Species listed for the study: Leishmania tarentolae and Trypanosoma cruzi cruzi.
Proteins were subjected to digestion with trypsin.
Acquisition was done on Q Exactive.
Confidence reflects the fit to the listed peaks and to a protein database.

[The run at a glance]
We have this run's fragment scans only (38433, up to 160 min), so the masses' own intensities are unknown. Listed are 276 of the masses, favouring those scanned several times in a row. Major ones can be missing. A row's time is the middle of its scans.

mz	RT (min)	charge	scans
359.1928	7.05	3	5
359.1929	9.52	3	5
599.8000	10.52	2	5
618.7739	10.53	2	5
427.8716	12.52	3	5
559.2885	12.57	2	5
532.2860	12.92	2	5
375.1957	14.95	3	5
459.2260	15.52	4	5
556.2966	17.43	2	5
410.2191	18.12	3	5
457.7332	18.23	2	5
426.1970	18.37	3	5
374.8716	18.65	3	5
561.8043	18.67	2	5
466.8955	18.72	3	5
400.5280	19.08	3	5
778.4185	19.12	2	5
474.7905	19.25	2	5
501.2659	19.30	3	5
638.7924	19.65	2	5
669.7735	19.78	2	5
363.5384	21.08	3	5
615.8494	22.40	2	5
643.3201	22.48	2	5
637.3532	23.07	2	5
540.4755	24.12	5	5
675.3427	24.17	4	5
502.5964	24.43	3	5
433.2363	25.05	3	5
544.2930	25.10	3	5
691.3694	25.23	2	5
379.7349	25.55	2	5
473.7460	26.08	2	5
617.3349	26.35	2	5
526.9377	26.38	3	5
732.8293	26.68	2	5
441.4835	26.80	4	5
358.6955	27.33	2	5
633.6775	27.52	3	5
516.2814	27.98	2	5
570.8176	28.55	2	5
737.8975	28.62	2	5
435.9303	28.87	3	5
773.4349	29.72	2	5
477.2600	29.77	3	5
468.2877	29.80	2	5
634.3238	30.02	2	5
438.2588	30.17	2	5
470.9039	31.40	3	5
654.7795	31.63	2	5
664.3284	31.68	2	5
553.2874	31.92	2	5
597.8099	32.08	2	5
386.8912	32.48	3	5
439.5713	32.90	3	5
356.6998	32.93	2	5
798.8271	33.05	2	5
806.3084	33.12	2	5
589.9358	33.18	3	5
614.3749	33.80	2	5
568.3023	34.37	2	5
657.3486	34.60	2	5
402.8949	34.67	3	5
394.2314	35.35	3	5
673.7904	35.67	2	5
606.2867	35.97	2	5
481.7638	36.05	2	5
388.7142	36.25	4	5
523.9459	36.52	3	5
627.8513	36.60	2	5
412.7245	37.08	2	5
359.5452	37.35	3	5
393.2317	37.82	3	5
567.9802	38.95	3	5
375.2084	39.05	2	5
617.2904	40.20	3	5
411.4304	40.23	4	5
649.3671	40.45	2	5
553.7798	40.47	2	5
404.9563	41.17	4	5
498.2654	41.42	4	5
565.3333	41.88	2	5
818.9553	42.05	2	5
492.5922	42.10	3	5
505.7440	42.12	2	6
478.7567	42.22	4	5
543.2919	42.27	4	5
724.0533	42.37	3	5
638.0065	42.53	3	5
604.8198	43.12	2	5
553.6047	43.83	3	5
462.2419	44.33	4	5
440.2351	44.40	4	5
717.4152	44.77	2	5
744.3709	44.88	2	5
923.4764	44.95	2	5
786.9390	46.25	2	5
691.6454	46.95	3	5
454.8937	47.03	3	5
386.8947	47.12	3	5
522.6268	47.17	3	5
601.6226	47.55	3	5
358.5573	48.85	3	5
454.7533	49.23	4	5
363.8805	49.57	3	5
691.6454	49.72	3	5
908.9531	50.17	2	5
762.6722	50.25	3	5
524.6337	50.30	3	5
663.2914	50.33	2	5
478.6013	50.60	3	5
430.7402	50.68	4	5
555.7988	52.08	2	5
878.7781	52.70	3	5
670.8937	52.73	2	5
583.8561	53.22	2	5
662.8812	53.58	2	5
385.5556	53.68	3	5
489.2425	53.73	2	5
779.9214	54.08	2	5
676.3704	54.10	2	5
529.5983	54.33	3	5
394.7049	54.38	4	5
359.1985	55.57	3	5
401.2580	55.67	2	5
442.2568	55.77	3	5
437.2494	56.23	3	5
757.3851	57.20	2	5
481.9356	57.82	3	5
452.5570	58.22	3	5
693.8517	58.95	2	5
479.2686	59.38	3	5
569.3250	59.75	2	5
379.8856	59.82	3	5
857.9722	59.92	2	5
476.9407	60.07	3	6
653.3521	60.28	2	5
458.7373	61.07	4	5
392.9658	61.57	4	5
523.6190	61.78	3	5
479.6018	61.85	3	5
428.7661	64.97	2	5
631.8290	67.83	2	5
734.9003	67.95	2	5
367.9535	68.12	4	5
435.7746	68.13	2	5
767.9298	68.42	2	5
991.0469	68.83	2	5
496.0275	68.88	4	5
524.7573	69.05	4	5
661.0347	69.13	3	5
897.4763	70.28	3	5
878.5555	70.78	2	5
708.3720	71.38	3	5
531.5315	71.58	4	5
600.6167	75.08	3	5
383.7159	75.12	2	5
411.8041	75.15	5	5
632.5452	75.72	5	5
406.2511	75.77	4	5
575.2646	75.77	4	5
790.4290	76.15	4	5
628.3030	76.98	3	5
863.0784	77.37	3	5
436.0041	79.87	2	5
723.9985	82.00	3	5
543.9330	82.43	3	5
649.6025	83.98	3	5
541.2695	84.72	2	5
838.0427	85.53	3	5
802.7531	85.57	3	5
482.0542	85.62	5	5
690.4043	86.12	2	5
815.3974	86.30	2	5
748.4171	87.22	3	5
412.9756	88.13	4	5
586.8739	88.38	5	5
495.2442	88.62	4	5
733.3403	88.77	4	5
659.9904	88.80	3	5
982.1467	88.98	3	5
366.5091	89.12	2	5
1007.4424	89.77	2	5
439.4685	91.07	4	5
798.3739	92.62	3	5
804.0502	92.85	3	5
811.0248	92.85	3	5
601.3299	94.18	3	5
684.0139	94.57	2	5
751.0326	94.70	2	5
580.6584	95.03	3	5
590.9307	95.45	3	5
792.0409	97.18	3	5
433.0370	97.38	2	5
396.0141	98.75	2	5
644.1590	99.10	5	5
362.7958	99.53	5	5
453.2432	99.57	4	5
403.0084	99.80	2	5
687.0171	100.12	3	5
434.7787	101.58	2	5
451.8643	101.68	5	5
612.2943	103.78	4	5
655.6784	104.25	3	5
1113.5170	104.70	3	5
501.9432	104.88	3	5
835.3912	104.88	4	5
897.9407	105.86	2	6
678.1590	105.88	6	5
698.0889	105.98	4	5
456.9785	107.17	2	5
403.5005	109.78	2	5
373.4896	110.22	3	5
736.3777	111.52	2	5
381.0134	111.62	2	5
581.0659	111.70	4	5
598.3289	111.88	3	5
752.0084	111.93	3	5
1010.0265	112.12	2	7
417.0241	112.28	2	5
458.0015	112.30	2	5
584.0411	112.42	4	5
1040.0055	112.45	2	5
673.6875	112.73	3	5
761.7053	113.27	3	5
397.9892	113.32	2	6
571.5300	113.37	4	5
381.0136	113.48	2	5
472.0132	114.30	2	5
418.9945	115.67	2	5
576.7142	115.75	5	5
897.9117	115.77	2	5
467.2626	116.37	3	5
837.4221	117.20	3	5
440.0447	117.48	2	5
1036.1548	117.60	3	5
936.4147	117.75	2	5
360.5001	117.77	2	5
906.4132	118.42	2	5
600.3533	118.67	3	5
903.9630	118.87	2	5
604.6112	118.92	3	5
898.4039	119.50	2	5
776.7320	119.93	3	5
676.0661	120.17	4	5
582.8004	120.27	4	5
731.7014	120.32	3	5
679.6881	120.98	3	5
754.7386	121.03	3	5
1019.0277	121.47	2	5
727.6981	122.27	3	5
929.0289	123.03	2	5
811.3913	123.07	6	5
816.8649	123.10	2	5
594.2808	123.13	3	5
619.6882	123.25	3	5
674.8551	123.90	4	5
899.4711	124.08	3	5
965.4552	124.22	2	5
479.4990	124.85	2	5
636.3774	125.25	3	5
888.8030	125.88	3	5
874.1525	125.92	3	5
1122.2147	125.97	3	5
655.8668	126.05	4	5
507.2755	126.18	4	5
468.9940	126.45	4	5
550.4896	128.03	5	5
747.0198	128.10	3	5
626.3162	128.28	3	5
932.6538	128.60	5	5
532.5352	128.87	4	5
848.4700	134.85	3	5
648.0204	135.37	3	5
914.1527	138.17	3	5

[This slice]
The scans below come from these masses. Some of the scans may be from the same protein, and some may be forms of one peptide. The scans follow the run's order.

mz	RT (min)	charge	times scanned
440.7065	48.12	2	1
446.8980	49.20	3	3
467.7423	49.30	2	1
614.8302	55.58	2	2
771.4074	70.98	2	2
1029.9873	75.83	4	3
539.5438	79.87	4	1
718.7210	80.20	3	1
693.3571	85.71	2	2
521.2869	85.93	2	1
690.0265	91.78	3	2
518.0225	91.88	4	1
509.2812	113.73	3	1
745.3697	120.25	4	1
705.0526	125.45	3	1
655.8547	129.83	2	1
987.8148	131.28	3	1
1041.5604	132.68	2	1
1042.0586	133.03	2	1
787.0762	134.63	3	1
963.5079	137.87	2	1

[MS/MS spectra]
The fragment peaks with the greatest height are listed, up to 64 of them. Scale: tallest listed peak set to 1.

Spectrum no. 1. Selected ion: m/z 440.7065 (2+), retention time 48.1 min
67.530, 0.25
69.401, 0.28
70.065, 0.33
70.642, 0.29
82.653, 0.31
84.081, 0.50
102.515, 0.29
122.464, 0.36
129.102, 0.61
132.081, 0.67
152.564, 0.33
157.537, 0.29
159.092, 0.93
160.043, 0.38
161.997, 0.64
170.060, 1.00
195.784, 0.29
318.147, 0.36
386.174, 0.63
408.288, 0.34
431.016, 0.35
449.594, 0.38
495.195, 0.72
Peaks accounted for: no assignments
Ranked matches: unidentified

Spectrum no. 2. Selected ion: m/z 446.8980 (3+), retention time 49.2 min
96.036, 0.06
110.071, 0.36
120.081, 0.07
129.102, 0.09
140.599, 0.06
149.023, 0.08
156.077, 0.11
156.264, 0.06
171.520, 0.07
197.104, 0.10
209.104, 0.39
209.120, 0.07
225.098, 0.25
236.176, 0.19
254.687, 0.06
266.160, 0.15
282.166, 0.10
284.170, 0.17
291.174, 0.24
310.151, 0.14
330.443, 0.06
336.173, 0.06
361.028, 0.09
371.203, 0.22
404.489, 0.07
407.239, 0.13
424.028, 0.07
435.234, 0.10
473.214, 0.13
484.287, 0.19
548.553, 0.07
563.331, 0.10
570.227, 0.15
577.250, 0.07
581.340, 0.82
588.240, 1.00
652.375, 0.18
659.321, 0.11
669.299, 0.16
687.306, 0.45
Peaks accounted for: no assignments
Ranked matches: no confident match

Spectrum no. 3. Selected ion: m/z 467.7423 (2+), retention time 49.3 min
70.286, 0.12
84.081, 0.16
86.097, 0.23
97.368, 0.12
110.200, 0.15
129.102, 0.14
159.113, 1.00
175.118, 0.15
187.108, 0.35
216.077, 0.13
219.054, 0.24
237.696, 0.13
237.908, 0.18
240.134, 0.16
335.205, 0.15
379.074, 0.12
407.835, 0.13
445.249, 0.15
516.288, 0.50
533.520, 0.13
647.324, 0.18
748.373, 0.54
Peaks accounted for:
| m/z | ion |
|---|---|
| 175.118 | y(1) |
| 445.249 | y(4) |
| 516.288 | y(5) |
| 647.324 | y(6) |
| 748.373 | y(7) |
| 187.108 | b(2) |
| 159.113 | a(2) |
Ranked matches:
1. SVTMANVGR 0.99

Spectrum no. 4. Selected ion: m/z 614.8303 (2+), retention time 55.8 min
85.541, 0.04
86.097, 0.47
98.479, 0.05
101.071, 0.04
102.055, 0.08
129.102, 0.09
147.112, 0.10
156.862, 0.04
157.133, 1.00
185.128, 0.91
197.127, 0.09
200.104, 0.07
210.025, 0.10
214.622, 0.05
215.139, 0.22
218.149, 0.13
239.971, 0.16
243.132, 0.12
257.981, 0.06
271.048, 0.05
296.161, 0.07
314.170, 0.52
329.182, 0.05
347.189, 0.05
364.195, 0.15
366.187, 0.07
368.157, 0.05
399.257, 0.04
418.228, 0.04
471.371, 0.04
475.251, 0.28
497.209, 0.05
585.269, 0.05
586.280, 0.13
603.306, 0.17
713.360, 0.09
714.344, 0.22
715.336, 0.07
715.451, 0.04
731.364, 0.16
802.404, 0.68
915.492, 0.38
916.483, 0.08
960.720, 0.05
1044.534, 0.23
Peaks accounted for:
| m/z | ion |
|---|---|
| 147.112 | y(1) |
| 218.149 | y(2) |
| 347.189 | y(3) |
| 418.228 | y(4) |
| 475.251 | y(5) |
| 603.306 | y(6) |
| 731.364 | y(7) |
| 366.187 | y(7)++ |
| 802.404 | y(8) |
| 915.492 | y(9) |
| 1044.534 | y(10) |
| 185.128 | b(2) |
| 314.170 | b(3) |
| 129.102 | y(1)-H2O |
| 329.182 | y(3)-H2O |
| 586.280 | y(6)-NH3 |
| 713.360 | y(7)-H2O |
| 714.344 | y(7)-NH3 |
| 296.161 | b(3)-H2O |
| 157.133 | a(2) |
| 200.104 | internal AQ |
| 215.139 | internal LE-CO |
| 243.132 | internal LE |
| 86.097 | imm(L/I) |
| 101.071 | imm(Q) |
| 102.055 | imm(E) |
Ranked matches:
1. ALEIAQQGAEAK 0.99

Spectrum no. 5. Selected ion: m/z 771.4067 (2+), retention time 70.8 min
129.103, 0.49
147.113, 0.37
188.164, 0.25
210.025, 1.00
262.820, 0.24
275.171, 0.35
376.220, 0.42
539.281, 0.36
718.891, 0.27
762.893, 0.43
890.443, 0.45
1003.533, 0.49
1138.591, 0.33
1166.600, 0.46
Peaks accounted for:
| m/z | ion |
|---|---|
| 147.113 | y(1) |
| 275.171 | y(2) |
| 376.220 | y(3) |
| 539.281 | y(4) |
| 890.443 | b(8) |
| 1003.533 | b(9) |
| 1166.600 | b(10) |
| 129.103 | y(1)-H2O |
| 762.893 | prec-NH3++ |
Ranked matches:
1. RTNVGSQFLYTQK 0.90

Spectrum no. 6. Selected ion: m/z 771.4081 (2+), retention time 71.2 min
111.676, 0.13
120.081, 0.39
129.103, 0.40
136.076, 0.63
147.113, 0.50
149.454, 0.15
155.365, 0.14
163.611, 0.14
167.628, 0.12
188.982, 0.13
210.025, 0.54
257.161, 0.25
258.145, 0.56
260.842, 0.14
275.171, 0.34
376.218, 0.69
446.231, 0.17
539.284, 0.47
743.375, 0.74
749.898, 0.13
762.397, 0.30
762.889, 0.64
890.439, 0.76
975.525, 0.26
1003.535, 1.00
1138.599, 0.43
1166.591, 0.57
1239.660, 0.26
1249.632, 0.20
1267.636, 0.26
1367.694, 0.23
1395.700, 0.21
The same precursor as scan 5 and at about the same time. The peaks in common include that scan's b(8), b(9), b(10), y(1), y(2), y(3) and y(4).
Peaks accounted for:
| m/z | ion |
|---|---|
| 147.113 | y(1) |
| 275.171 | y(2) |
| 376.218 | y(3) |
| 539.284 | y(4) |
| 743.375 | b(7) |
| 890.439 | b(8) |
| 1003.535 | b(9) |
| 1166.591 | b(10) |
| 1267.636 | b(11) |
| 1395.700 | b(12) |
| 129.103 | y(1)-H2O |
| 257.161 | y(2)-H2O |
| 258.145 | y(2)-NH3 |
| 1367.694 | y(12)-H2O |
| 1249.632 | b(11)-H2O |
| 1138.599 | a(10) |
| 762.397 | prec-H2O++ |
| 762.889 | prec-NH3++ |
| 120.081 | imm(F) |
| 136.076 | imm(Y) |
Ranked matches:
1. RTNVGSQFLYTQK 0.99

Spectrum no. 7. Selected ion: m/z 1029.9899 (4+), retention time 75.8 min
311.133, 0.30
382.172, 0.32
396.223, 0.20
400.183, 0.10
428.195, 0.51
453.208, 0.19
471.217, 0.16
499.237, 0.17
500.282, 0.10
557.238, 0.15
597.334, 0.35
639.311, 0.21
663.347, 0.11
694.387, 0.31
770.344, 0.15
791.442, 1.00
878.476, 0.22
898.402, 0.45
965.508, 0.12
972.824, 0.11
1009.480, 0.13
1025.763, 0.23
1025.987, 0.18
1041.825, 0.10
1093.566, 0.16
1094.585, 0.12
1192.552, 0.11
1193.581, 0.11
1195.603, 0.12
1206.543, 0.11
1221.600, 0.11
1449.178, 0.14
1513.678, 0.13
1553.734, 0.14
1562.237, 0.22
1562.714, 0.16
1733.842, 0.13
Peaks accounted for: no assignments
Ranked matches: unidentified

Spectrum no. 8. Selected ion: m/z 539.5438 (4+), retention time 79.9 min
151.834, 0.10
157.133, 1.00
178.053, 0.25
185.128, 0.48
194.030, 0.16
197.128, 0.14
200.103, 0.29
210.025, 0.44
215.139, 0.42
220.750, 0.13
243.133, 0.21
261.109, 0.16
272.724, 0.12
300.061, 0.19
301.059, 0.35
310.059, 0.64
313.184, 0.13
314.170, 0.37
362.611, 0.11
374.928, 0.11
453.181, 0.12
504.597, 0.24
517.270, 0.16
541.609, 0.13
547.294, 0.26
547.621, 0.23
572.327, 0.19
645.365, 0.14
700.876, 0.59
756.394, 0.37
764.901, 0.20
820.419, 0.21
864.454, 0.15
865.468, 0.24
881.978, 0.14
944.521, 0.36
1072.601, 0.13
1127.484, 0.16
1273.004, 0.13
Peaks accounted for:
| m/z | ion |
|---|---|
| 517.270 | y(4) |
| 645.365 | y(5) |
| 944.521 | y(8) |
| 1072.601 | y(9) |
| 572.327 | y(10)++ |
| 700.876 | y(13)++ |
| 764.901 | y(14)++ |
| 864.454 | y(16)++ |
| 185.128 | b(2) |
| 314.170 | b(3) |
| 756.394 | y(6)-H2O |
| 820.419 | y(15)-NH3++ |
| 157.133 | a(2) |
| 200.103 | internal AQ |
| 215.139 | internal LE-CO |
| 243.133 | internal LE |
| 313.184 | internal IAQ |
Ranked matches:
1. ALEIAQQGAEAKGLEKDNLR via the M+1 peak 0.99

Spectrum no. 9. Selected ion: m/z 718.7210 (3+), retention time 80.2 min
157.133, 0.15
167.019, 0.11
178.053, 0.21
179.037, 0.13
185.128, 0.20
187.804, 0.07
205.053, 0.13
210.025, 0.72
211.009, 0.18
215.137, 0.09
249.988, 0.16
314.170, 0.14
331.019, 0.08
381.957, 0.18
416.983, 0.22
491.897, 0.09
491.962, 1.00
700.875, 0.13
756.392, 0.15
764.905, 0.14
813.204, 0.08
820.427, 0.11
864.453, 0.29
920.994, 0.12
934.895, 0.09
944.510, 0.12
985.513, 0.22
Peaks accounted for:
| m/z | ion |
|---|---|
| 944.510 | y(8) |
| 700.875 | y(13)++ |
| 764.905 | y(14)++ |
| 864.453 | y(16)++ |
| 920.994 | y(17)++ |
| 985.513 | y(18)++ |
| 185.128 | b(2) |
| 314.170 | b(3) |
| 756.392 | y(6)-H2O |
| 820.427 | y(15)-NH3++ |
| 157.133 | a(2) |
Ranked matches:
1. ALEIAQQGAEAKGLEKDNLR 0.90

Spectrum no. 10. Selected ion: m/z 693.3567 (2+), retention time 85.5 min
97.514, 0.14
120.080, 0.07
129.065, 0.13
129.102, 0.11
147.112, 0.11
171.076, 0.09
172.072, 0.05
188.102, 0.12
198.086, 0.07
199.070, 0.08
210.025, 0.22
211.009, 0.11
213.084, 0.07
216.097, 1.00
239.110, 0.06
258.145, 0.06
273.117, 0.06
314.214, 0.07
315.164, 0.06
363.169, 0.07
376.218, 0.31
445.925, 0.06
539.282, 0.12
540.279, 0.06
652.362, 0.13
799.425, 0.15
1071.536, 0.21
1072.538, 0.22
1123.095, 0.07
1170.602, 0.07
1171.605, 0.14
Relative to scan 5, this peptide measures about 156.10 Da lighter. Recurring here: that scan's y(1), y(3) and y(4).
Peaks accounted for:
| m/z | ion |
|---|---|
| 147.112 | y(1) |
| 376.218 | y(3) |
| 539.282 | y(4) |
| 652.362 | y(5) |
| 799.425 | y(6) |
| 1071.536 | y(9) |
| 1170.602 | y(10) |
| 216.097 | b(2) |
| 315.164 | b(3) |
| 129.102 | y(1)-H2O |
| 258.145 | y(2)-NH3 |
| 198.086 | b(2)-H2O |
| 199.070 | b(2)-NH3 |
| 188.102 | a(2) |
| 273.117 | internal GSQ |
| 120.080 | imm(F) |
| 1072.538 | y(9) isotope |
Ranked matches:
1. TNVGSQFLYTQK 0.99

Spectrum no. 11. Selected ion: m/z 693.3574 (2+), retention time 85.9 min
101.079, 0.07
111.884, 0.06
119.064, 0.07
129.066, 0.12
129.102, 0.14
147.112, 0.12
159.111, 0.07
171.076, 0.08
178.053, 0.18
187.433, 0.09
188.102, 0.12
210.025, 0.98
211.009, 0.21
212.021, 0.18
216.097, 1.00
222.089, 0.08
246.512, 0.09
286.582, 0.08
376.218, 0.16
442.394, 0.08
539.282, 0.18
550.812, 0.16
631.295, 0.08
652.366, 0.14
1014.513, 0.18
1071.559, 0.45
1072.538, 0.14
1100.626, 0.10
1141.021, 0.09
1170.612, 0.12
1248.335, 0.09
The same precursor as scan 10 and at about the same time. The peaks in common include that scan's b(2), y(1), y(3), y(4), y(5) and y(10).
Peaks accounted for:
| m/z | ion |
|---|---|
| 147.112 | y(1) |
| 376.218 | y(3) |
| 539.282 | y(4) |
| 652.366 | y(5) |
| 1014.513 | y(8) |
| 1170.612 | y(10) |
| 216.097 | b(2) |
| 129.102 | y(1)-H2O |
| 188.102 | a(2) |
Ranked matches:
1. TNVGSQFLYTQK 0.99

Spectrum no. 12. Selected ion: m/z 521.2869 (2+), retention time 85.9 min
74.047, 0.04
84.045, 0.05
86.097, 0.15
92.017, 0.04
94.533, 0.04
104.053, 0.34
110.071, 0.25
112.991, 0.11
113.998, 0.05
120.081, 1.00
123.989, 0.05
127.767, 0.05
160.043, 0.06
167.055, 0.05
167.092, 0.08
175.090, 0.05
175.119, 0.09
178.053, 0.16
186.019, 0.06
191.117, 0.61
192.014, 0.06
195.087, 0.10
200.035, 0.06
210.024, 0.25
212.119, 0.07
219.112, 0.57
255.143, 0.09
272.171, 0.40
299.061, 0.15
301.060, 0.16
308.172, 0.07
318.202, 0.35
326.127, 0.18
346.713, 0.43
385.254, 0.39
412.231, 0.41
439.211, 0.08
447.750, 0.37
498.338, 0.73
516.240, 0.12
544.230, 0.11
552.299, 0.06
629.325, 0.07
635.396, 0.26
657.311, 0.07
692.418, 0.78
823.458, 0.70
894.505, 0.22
Peaks accounted for:
| m/z | ion |
|---|---|
| 175.119 | y(1) |
| 272.171 | y(2) |
| 385.254 | y(3) |
| 498.338 | y(4) |
| 635.396 | y(5) |
| 318.202 | y(5)++ |
| 692.418 | y(6) |
| 346.713 | y(6)++ |
| 823.458 | y(7) |
| 412.231 | y(7)++ |
| 447.750 | y(8)++ |
| 219.112 | b(2) |
| 544.230 | b(5) |
| 657.311 | b(6) |
| 255.143 | y(2)-NH3 |
| 191.117 | a(2) |
| 516.240 | a(5) |
| 629.325 | a(6) |
| 167.092 | internal GH-CO |
| 195.087 | internal GH |
| 308.172 | internal GHI |
| 326.127 | internal MGH |
| 439.211 | internal MGHI |
| 86.097 | imm(L/I) |
| 104.053 | imm(M) |
| 110.071 | imm(H) |
| 120.081 | imm(F) |
Ranked matches:
1. FAMGHILPR 0.99

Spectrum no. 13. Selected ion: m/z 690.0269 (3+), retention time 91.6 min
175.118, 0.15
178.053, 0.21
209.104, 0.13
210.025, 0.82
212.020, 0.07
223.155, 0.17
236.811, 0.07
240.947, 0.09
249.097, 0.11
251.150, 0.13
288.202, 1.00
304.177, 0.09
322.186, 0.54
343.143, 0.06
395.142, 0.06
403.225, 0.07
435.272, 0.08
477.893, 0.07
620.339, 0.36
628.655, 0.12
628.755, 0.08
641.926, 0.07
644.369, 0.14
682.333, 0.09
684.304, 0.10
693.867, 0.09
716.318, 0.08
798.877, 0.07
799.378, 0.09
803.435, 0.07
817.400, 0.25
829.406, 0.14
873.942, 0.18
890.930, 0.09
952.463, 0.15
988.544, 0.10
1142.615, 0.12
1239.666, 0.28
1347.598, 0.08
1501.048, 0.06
Peaks accounted for:
| m/z | ion |
|---|---|
| 175.118 | y(1) |
| 288.202 | y(2) |
| 403.225 | y(3) |
| 644.369 | y(5) |
| 988.544 | y(8) |
| 1142.615 | y(10) |
| 1239.666 | y(11) |
| 620.339 | y(11)++ |
| 693.867 | y(12)++ |
| 817.400 | y(14)++ |
| 873.942 | y(15)++ |
| 628.655 | y(16)+++ |
| 322.186 | b(3) |
| 435.272 | b(4) |
| 682.333 | b(6) |
| 829.406 | b(7) |
| 890.930 | b(16)++ |
| 304.177 | b(3)-H2O |
| 209.104 | internal AH |
| 223.155 | internal HI-CO |
| 251.150 | internal HI |
Ranked matches:
1. IAHISC(cam)FPGPTDKQIDIR 0.99

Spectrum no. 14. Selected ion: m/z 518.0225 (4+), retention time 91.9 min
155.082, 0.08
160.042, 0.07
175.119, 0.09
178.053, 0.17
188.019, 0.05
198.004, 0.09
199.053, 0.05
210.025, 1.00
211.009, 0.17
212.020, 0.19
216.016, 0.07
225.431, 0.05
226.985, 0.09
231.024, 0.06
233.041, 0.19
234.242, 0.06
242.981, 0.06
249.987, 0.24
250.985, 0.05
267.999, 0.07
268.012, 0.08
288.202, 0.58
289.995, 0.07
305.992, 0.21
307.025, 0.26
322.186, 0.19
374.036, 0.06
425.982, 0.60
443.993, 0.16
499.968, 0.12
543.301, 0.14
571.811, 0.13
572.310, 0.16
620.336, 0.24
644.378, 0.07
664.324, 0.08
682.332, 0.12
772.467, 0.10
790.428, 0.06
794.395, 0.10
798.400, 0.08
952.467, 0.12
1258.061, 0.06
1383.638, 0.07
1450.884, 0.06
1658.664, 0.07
Peaks accounted for:
| m/z | ion |
|---|---|
| 175.119 | y(1) |
| 288.202 | y(2) |
| 644.378 | y(5) |
| 772.467 | y(6) |
| 543.301 | y(9)++ |
| 571.811 | y(10)++ |
| 620.336 | y(11)++ |
| 322.186 | b(3) |
| 682.332 | b(6) |
| 664.324 | b(6)-H2O |
| 572.310 | y(10)++ isotope |
Ranked matches:
1. IAHISC(cam)FPGPTDKQIDIR via the M+1 peak 0.99

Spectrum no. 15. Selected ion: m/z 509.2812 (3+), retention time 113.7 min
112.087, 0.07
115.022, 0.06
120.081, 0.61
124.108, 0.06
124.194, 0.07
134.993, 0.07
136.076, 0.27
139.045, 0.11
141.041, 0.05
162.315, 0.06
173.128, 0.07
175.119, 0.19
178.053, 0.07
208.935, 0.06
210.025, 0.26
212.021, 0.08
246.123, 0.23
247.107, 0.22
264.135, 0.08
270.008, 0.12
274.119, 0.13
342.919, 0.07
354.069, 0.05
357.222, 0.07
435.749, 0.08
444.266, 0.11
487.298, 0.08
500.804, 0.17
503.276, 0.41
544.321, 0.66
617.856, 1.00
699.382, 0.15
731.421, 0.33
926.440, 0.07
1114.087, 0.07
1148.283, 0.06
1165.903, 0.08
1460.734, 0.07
Peaks accounted for:
| m/z | ion |
|---|---|
| 175.119 | y(1) |
| 487.298 | y(4) |
| 731.421 | y(6) |
| 444.266 | y(7)++ |
| 500.804 | y(8)++ |
| 544.321 | y(9)++ |
| 617.856 | y(10)++ |
| 699.382 | y(11)++ |
| 435.749 | y(7)-NH3++ |
| 274.119 | b(2)-H2O |
| 264.135 | a(2) |
| 503.276 | prec-H2O+++ |
| 357.222 | internal SIR |
| 112.087 | imm(R-NH3) |
| 120.081 | imm(F) |
| 136.076 | imm(Y) |
Ranked matches:
1. QYFSIRPFAIQR 0.99

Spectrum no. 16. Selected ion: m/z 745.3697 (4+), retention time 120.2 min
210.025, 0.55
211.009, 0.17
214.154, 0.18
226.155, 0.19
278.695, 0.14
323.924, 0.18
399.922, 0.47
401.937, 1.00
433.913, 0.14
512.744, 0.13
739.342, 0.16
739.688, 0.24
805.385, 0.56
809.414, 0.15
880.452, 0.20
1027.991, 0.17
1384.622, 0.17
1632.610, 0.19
Peaks accounted for:
| m/z | ion |
|---|---|
| 880.452 | y(7) |
| 1384.622 | y(11) |
| 805.385 | y(13)++ |
| 809.414 | b(7)-NH3 |
| 214.154 | a(2) |
Ranked matches:
1. QLINKNDVDITDPKWTGC(cam)SFEQLEK 0.60

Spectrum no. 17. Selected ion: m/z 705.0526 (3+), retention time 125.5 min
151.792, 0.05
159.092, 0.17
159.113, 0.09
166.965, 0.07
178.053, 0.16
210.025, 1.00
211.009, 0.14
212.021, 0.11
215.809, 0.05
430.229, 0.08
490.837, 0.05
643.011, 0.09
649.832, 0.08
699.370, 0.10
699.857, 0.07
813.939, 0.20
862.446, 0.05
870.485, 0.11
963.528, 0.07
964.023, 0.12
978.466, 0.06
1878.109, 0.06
Peaks accounted for:
| m/z | ion |
|---|---|
| 430.229 | y(6)++ |
| 649.832 | y(10)++ |
| 699.370 | y(11)++ |
| 813.939 | y(13)++ |
| 870.485 | y(14)++ |
| 963.528 | y(15)++ |
| 159.113 | a(2) |
| 159.092 | imm(W) |
| 964.023 | y(15)++ isotope |
Ranked matches:
1. SVWLTKVNLPDVNRWER via the M+1 peak 0.90

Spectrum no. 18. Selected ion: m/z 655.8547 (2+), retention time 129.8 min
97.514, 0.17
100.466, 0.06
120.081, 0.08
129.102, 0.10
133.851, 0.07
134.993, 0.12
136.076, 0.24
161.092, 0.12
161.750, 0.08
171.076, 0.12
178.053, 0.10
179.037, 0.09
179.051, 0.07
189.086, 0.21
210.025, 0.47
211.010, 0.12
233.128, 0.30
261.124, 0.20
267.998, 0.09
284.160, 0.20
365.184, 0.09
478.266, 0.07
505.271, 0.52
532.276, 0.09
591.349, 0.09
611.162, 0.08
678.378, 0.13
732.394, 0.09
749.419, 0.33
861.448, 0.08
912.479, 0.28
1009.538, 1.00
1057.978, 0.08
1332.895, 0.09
Peaks accounted for:
| m/z | ion |
|---|---|
| 365.184 | y(3) |
| 478.266 | y(4) |
| 591.349 | y(5) |
| 678.378 | y(6) |
| 749.419 | y(7) |
| 912.479 | y(8) |
| 1009.538 | y(9) |
| 505.271 | y(9)++ |
| 189.086 | b(2) |
| 129.102 | y(1)-H2O |
| 261.124 | y(2)-NH3 |
| 732.394 | y(7)-NH3 |
| 171.076 | b(2)-H2O |
| 284.160 | b(3)-H2O |
| 161.092 | a(2) |
| 532.276 | internal PYASL |
| 136.076 | imm(Y) |
Ranked matches:
1. TSIPYASLLSMK 0.99

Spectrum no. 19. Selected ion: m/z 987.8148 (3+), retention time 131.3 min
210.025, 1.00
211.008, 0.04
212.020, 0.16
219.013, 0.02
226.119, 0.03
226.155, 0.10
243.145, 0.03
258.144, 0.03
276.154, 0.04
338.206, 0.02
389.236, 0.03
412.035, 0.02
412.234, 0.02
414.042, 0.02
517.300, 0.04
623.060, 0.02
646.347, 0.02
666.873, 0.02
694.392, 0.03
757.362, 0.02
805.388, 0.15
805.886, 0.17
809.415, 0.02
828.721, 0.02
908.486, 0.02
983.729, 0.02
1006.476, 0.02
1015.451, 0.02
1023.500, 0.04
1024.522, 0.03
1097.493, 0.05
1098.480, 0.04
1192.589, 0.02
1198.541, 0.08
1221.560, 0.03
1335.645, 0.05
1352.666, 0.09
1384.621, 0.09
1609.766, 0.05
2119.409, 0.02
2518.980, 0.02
Peaks accounted for:
| m/z | ion |
|---|---|
| 276.154 | y(2) |
| 389.236 | y(3) |
| 517.300 | y(4) |
| 646.347 | y(5) |
| 1097.493 | y(9) |
| 1198.541 | y(10) |
| 1384.621 | y(11) |
| 1609.766 | y(13) |
| 805.388 | y(13)++ |
| 338.206 | b(3) |
| 694.392 | b(6) |
| 809.415 | b(7) |
| 908.486 | b(8) |
| 1023.500 | b(9) |
| 1352.666 | b(12) |
| 258.144 | y(2)-H2O |
| 1006.476 | b(9)-NH3 |
| 1335.645 | b(12)-NH3 |
| 412.234 | internal PKW |
| 805.886 | y(13)++ isotope |
Ranked matches:
1. (pyro)-QLINKNDVDITDPKWTGC(cam)SFEQLEK 0.99

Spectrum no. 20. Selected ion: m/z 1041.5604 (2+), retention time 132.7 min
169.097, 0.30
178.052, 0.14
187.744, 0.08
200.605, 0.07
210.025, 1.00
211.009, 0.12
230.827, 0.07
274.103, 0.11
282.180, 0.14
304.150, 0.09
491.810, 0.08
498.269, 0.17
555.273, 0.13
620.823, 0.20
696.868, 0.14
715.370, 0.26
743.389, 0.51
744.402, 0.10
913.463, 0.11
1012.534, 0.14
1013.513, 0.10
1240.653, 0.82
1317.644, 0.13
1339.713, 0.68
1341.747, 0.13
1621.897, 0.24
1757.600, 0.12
Peaks accounted for:
| m/z | ion |
|---|---|
| 304.150 | y(3) |
| 743.389 | y(8) |
| 715.370 | b(7) |
| 913.463 | b(9) |
| 1012.534 | b(10) |
| 1240.653 | b(12) |
| 620.823 | b(12)++ |
| 1339.713 | b(13) |
| 498.269 | b(10)-NH3++ |
| 169.097 | internal PA |
| 274.103 | internal SAD |
| 282.180 | internal PAI |
| 555.273 | internal PAISAD |
Ranked matches:
1. RAGLSTEPTVLDVPAISADGI 0.90

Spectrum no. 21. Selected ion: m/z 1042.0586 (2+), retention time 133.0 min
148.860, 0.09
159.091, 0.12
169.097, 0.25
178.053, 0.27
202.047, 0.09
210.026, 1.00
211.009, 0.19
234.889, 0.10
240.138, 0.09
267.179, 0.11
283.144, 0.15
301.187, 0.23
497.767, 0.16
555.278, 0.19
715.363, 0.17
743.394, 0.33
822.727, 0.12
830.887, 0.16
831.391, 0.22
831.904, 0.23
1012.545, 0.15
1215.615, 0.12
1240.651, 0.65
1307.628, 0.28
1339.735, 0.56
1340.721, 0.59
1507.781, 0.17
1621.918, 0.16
Peaks accounted for:
| m/z | ion |
|---|---|
| 743.394 | y(8) |
| 715.363 | b(7) |
| 1012.545 | b(10) |
| 1240.651 | b(12) |
| 1339.735 | b(13) |
| 1507.781 | b(15) |
| 497.767 | b(10)-H2O++ |
| 555.278 | internal PAISAD |
Ranked matches:
1. RAGLSTEPTVLDVPAISADGI via the M+1 peak 0.90

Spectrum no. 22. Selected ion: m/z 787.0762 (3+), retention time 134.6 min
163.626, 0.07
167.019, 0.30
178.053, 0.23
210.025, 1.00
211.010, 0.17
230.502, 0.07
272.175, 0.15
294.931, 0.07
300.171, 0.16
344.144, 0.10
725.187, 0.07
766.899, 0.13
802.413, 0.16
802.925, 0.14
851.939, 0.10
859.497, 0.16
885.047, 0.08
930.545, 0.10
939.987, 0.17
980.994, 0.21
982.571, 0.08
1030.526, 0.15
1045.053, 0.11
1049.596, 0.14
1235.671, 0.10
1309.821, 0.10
Peaks accounted for:
| m/z | ion |
|---|---|
| 766.899 | y(13)++ |
| 802.413 | y(14)++ |
| 980.994 | y(17)++ |
| 1030.526 | y(18)++ |
| 300.171 | b(2) |
| 272.175 | a(2) |
Ranked matches:
1. WLVEEVAPSLPAEMRSEFIR 0.90

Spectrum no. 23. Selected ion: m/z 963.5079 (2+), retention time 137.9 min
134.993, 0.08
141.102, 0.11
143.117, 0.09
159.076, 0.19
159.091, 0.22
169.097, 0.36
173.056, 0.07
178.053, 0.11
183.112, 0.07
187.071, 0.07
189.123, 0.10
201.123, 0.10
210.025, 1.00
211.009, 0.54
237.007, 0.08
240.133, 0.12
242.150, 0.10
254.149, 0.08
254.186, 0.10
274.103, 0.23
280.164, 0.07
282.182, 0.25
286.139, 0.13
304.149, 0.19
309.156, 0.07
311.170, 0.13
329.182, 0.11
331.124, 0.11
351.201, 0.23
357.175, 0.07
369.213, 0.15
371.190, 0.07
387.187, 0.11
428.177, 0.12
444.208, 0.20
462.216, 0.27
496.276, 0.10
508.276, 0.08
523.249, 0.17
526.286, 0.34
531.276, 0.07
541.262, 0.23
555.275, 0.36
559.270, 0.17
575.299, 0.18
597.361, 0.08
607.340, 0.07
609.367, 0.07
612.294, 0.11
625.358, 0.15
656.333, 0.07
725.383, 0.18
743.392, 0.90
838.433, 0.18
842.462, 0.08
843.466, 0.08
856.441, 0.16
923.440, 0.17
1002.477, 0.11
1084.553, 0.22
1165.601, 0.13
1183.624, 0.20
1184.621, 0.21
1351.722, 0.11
Against scan 20, the neutral mass is about 156.11 Da lighter. The peaks in common include that scan's y(3) and y(8). Moved by the same mass: scan 20's b(7) to 559.270 (b(6) here), b(10) to 856.441 (b(9) here), b(12) to 1084.553 (b(11) here), b(13) to 1183.624 (b(12) here).
Peaks accounted for:
| m/z | ion |
|---|---|
| 189.123 | y(2) |
| 304.149 | y(3) |
| 462.216 | y(5) |
| 575.299 | y(6) |
| 743.392 | y(8) |
| 842.462 | y(9) |
| 242.150 | b(3) |
| 329.182 | b(4) |
| 559.270 | b(6) |
| 656.333 | b(7) |
| 856.441 | b(9) |
| 1084.553 | b(11) |
| 1183.624 | b(12) |
| 1351.722 | b(14) |
| 286.139 | y(3)-H2O |
| 357.175 | y(4)-H2O |
| 444.208 | y(5)-H2O |
| 725.383 | y(8)-H2O |
| 311.170 | b(4)-H2O |
| 541.262 | b(6)-H2O |
| 838.433 | b(9)-H2O |
| 1165.601 | b(12)-H2O |
| 531.276 | a(6) |
| 274.103 | internal SAD |
| 282.182 | internal PAI |
| 331.124 | internal SADG |
| 369.213 | internal PAIS |
| 387.187 | internal ISAD |
| 526.286 | internal PTVLD |
| 555.275 | internal PAISAD |
| 625.358 | internal PTVLDV |
| 843.466 | y(9) isotope |
| 1184.621 | b(12) isotope |
Ranked matches:
1. AGLSTEPTVLDVPAISADGI 0.99

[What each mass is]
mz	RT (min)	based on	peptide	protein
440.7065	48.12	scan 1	unlabelled	-
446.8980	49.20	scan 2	unlabelled	-
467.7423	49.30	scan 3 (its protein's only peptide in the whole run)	SVTMANVGR	Glutamate/phenylalanine/leucine/valine/L-tryptophan dehydrogenase C-terminal domain-containing protein (A0A7J6Y6N7) (rests on one peptide)
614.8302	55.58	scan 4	ALEIAQQGAEAK	Ribosomal protein L22p/L17e (A0A2V2WL28)
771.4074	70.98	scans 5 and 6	RTNVGSQFLYTQK	Ribosomal protein L22p/L17e (A0A2V2WL28)
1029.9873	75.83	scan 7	unlabelled	-
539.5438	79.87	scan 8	ALEIAQQGAEAKGLEKDNLR via the M+1 peak	Ribosomal protein L22p/L17e (A0A2V2WL28)
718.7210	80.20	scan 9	ALEIAQQGAEAKGLEKDNLR	Ribosomal protein L22p/L17e (A0A2V2WL28)
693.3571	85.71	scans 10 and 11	TNVGSQFLYTQK	Ribosomal protein L22p/L17e (A0A2V2WL28)
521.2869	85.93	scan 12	FAMGHILPR	Ribosomal protein L22p/L17e (A0A2V2WL28)
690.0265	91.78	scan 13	IAHISC(cam)FPGPTDKQIDIR	Ribosomal protein L22p/L17e (A0A2V2WL28)
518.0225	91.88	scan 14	IAHISC(cam)FPGPTDKQIDIR via the M+1 peak	Ribosomal protein L22p/L17e (A0A2V2WL28)
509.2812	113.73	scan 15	QYFSIRPFAIQR	Ribosomal protein L22p/L17e (A0A2V2WL28)
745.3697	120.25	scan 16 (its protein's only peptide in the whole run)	QLINKNDVDITDPKWTGC(cam)SFEQLEK (uncertain)	Uncharacterized protein (A0A2V2VFL9), if the peptide is right (rests on one peptide)
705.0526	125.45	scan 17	SVWLTKVNLPDVNRWER via the M+1 peak	Ribosomal protein L22p/L17e (A0A2V2WL28)
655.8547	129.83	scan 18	TSIPYASLLSMK	Ribosomal protein L22p/L17e (A0A2V2WL28)
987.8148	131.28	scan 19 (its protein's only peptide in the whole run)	(pyro)-QLINKNDVDITDPKWTGC(cam)SFEQLEK	Uncharacterized protein (A0A2V2VFL9) (rests on one peptide)
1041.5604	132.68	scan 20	RAGLSTEPTVLDVPAISADGI	Ribosomal protein L22p/L17e (A0A2V2WL28)
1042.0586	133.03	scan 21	RAGLSTEPTVLDVPAISADGI via the M+1 peak	Ribosomal protein L22p/L17e (A0A2V2WL28)
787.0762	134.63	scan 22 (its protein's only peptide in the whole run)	WLVEEVAPSLPAEMRSEFIR	Squalene monooxygenase (A0A7J6Y291) (rests on one peptide)
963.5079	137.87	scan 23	AGLSTEPTVLDVPAISADGI	Ribosomal protein L22p/L17e (A0A2V2WL28)

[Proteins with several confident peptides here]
- Scans 4, 5, 6, 8, 9, 10, 11, 12, 13, 14, 15, 17, 18, 20, 21 and 23: 11 peptides of Ribosomal protein L22p/L17e (C3747_83g181, A0A2V2WL28, Trypanosoma cruzi). These scans cover residues 8-29, 40-51, 68-84, 178-215 and 246-278 of its 278 residues.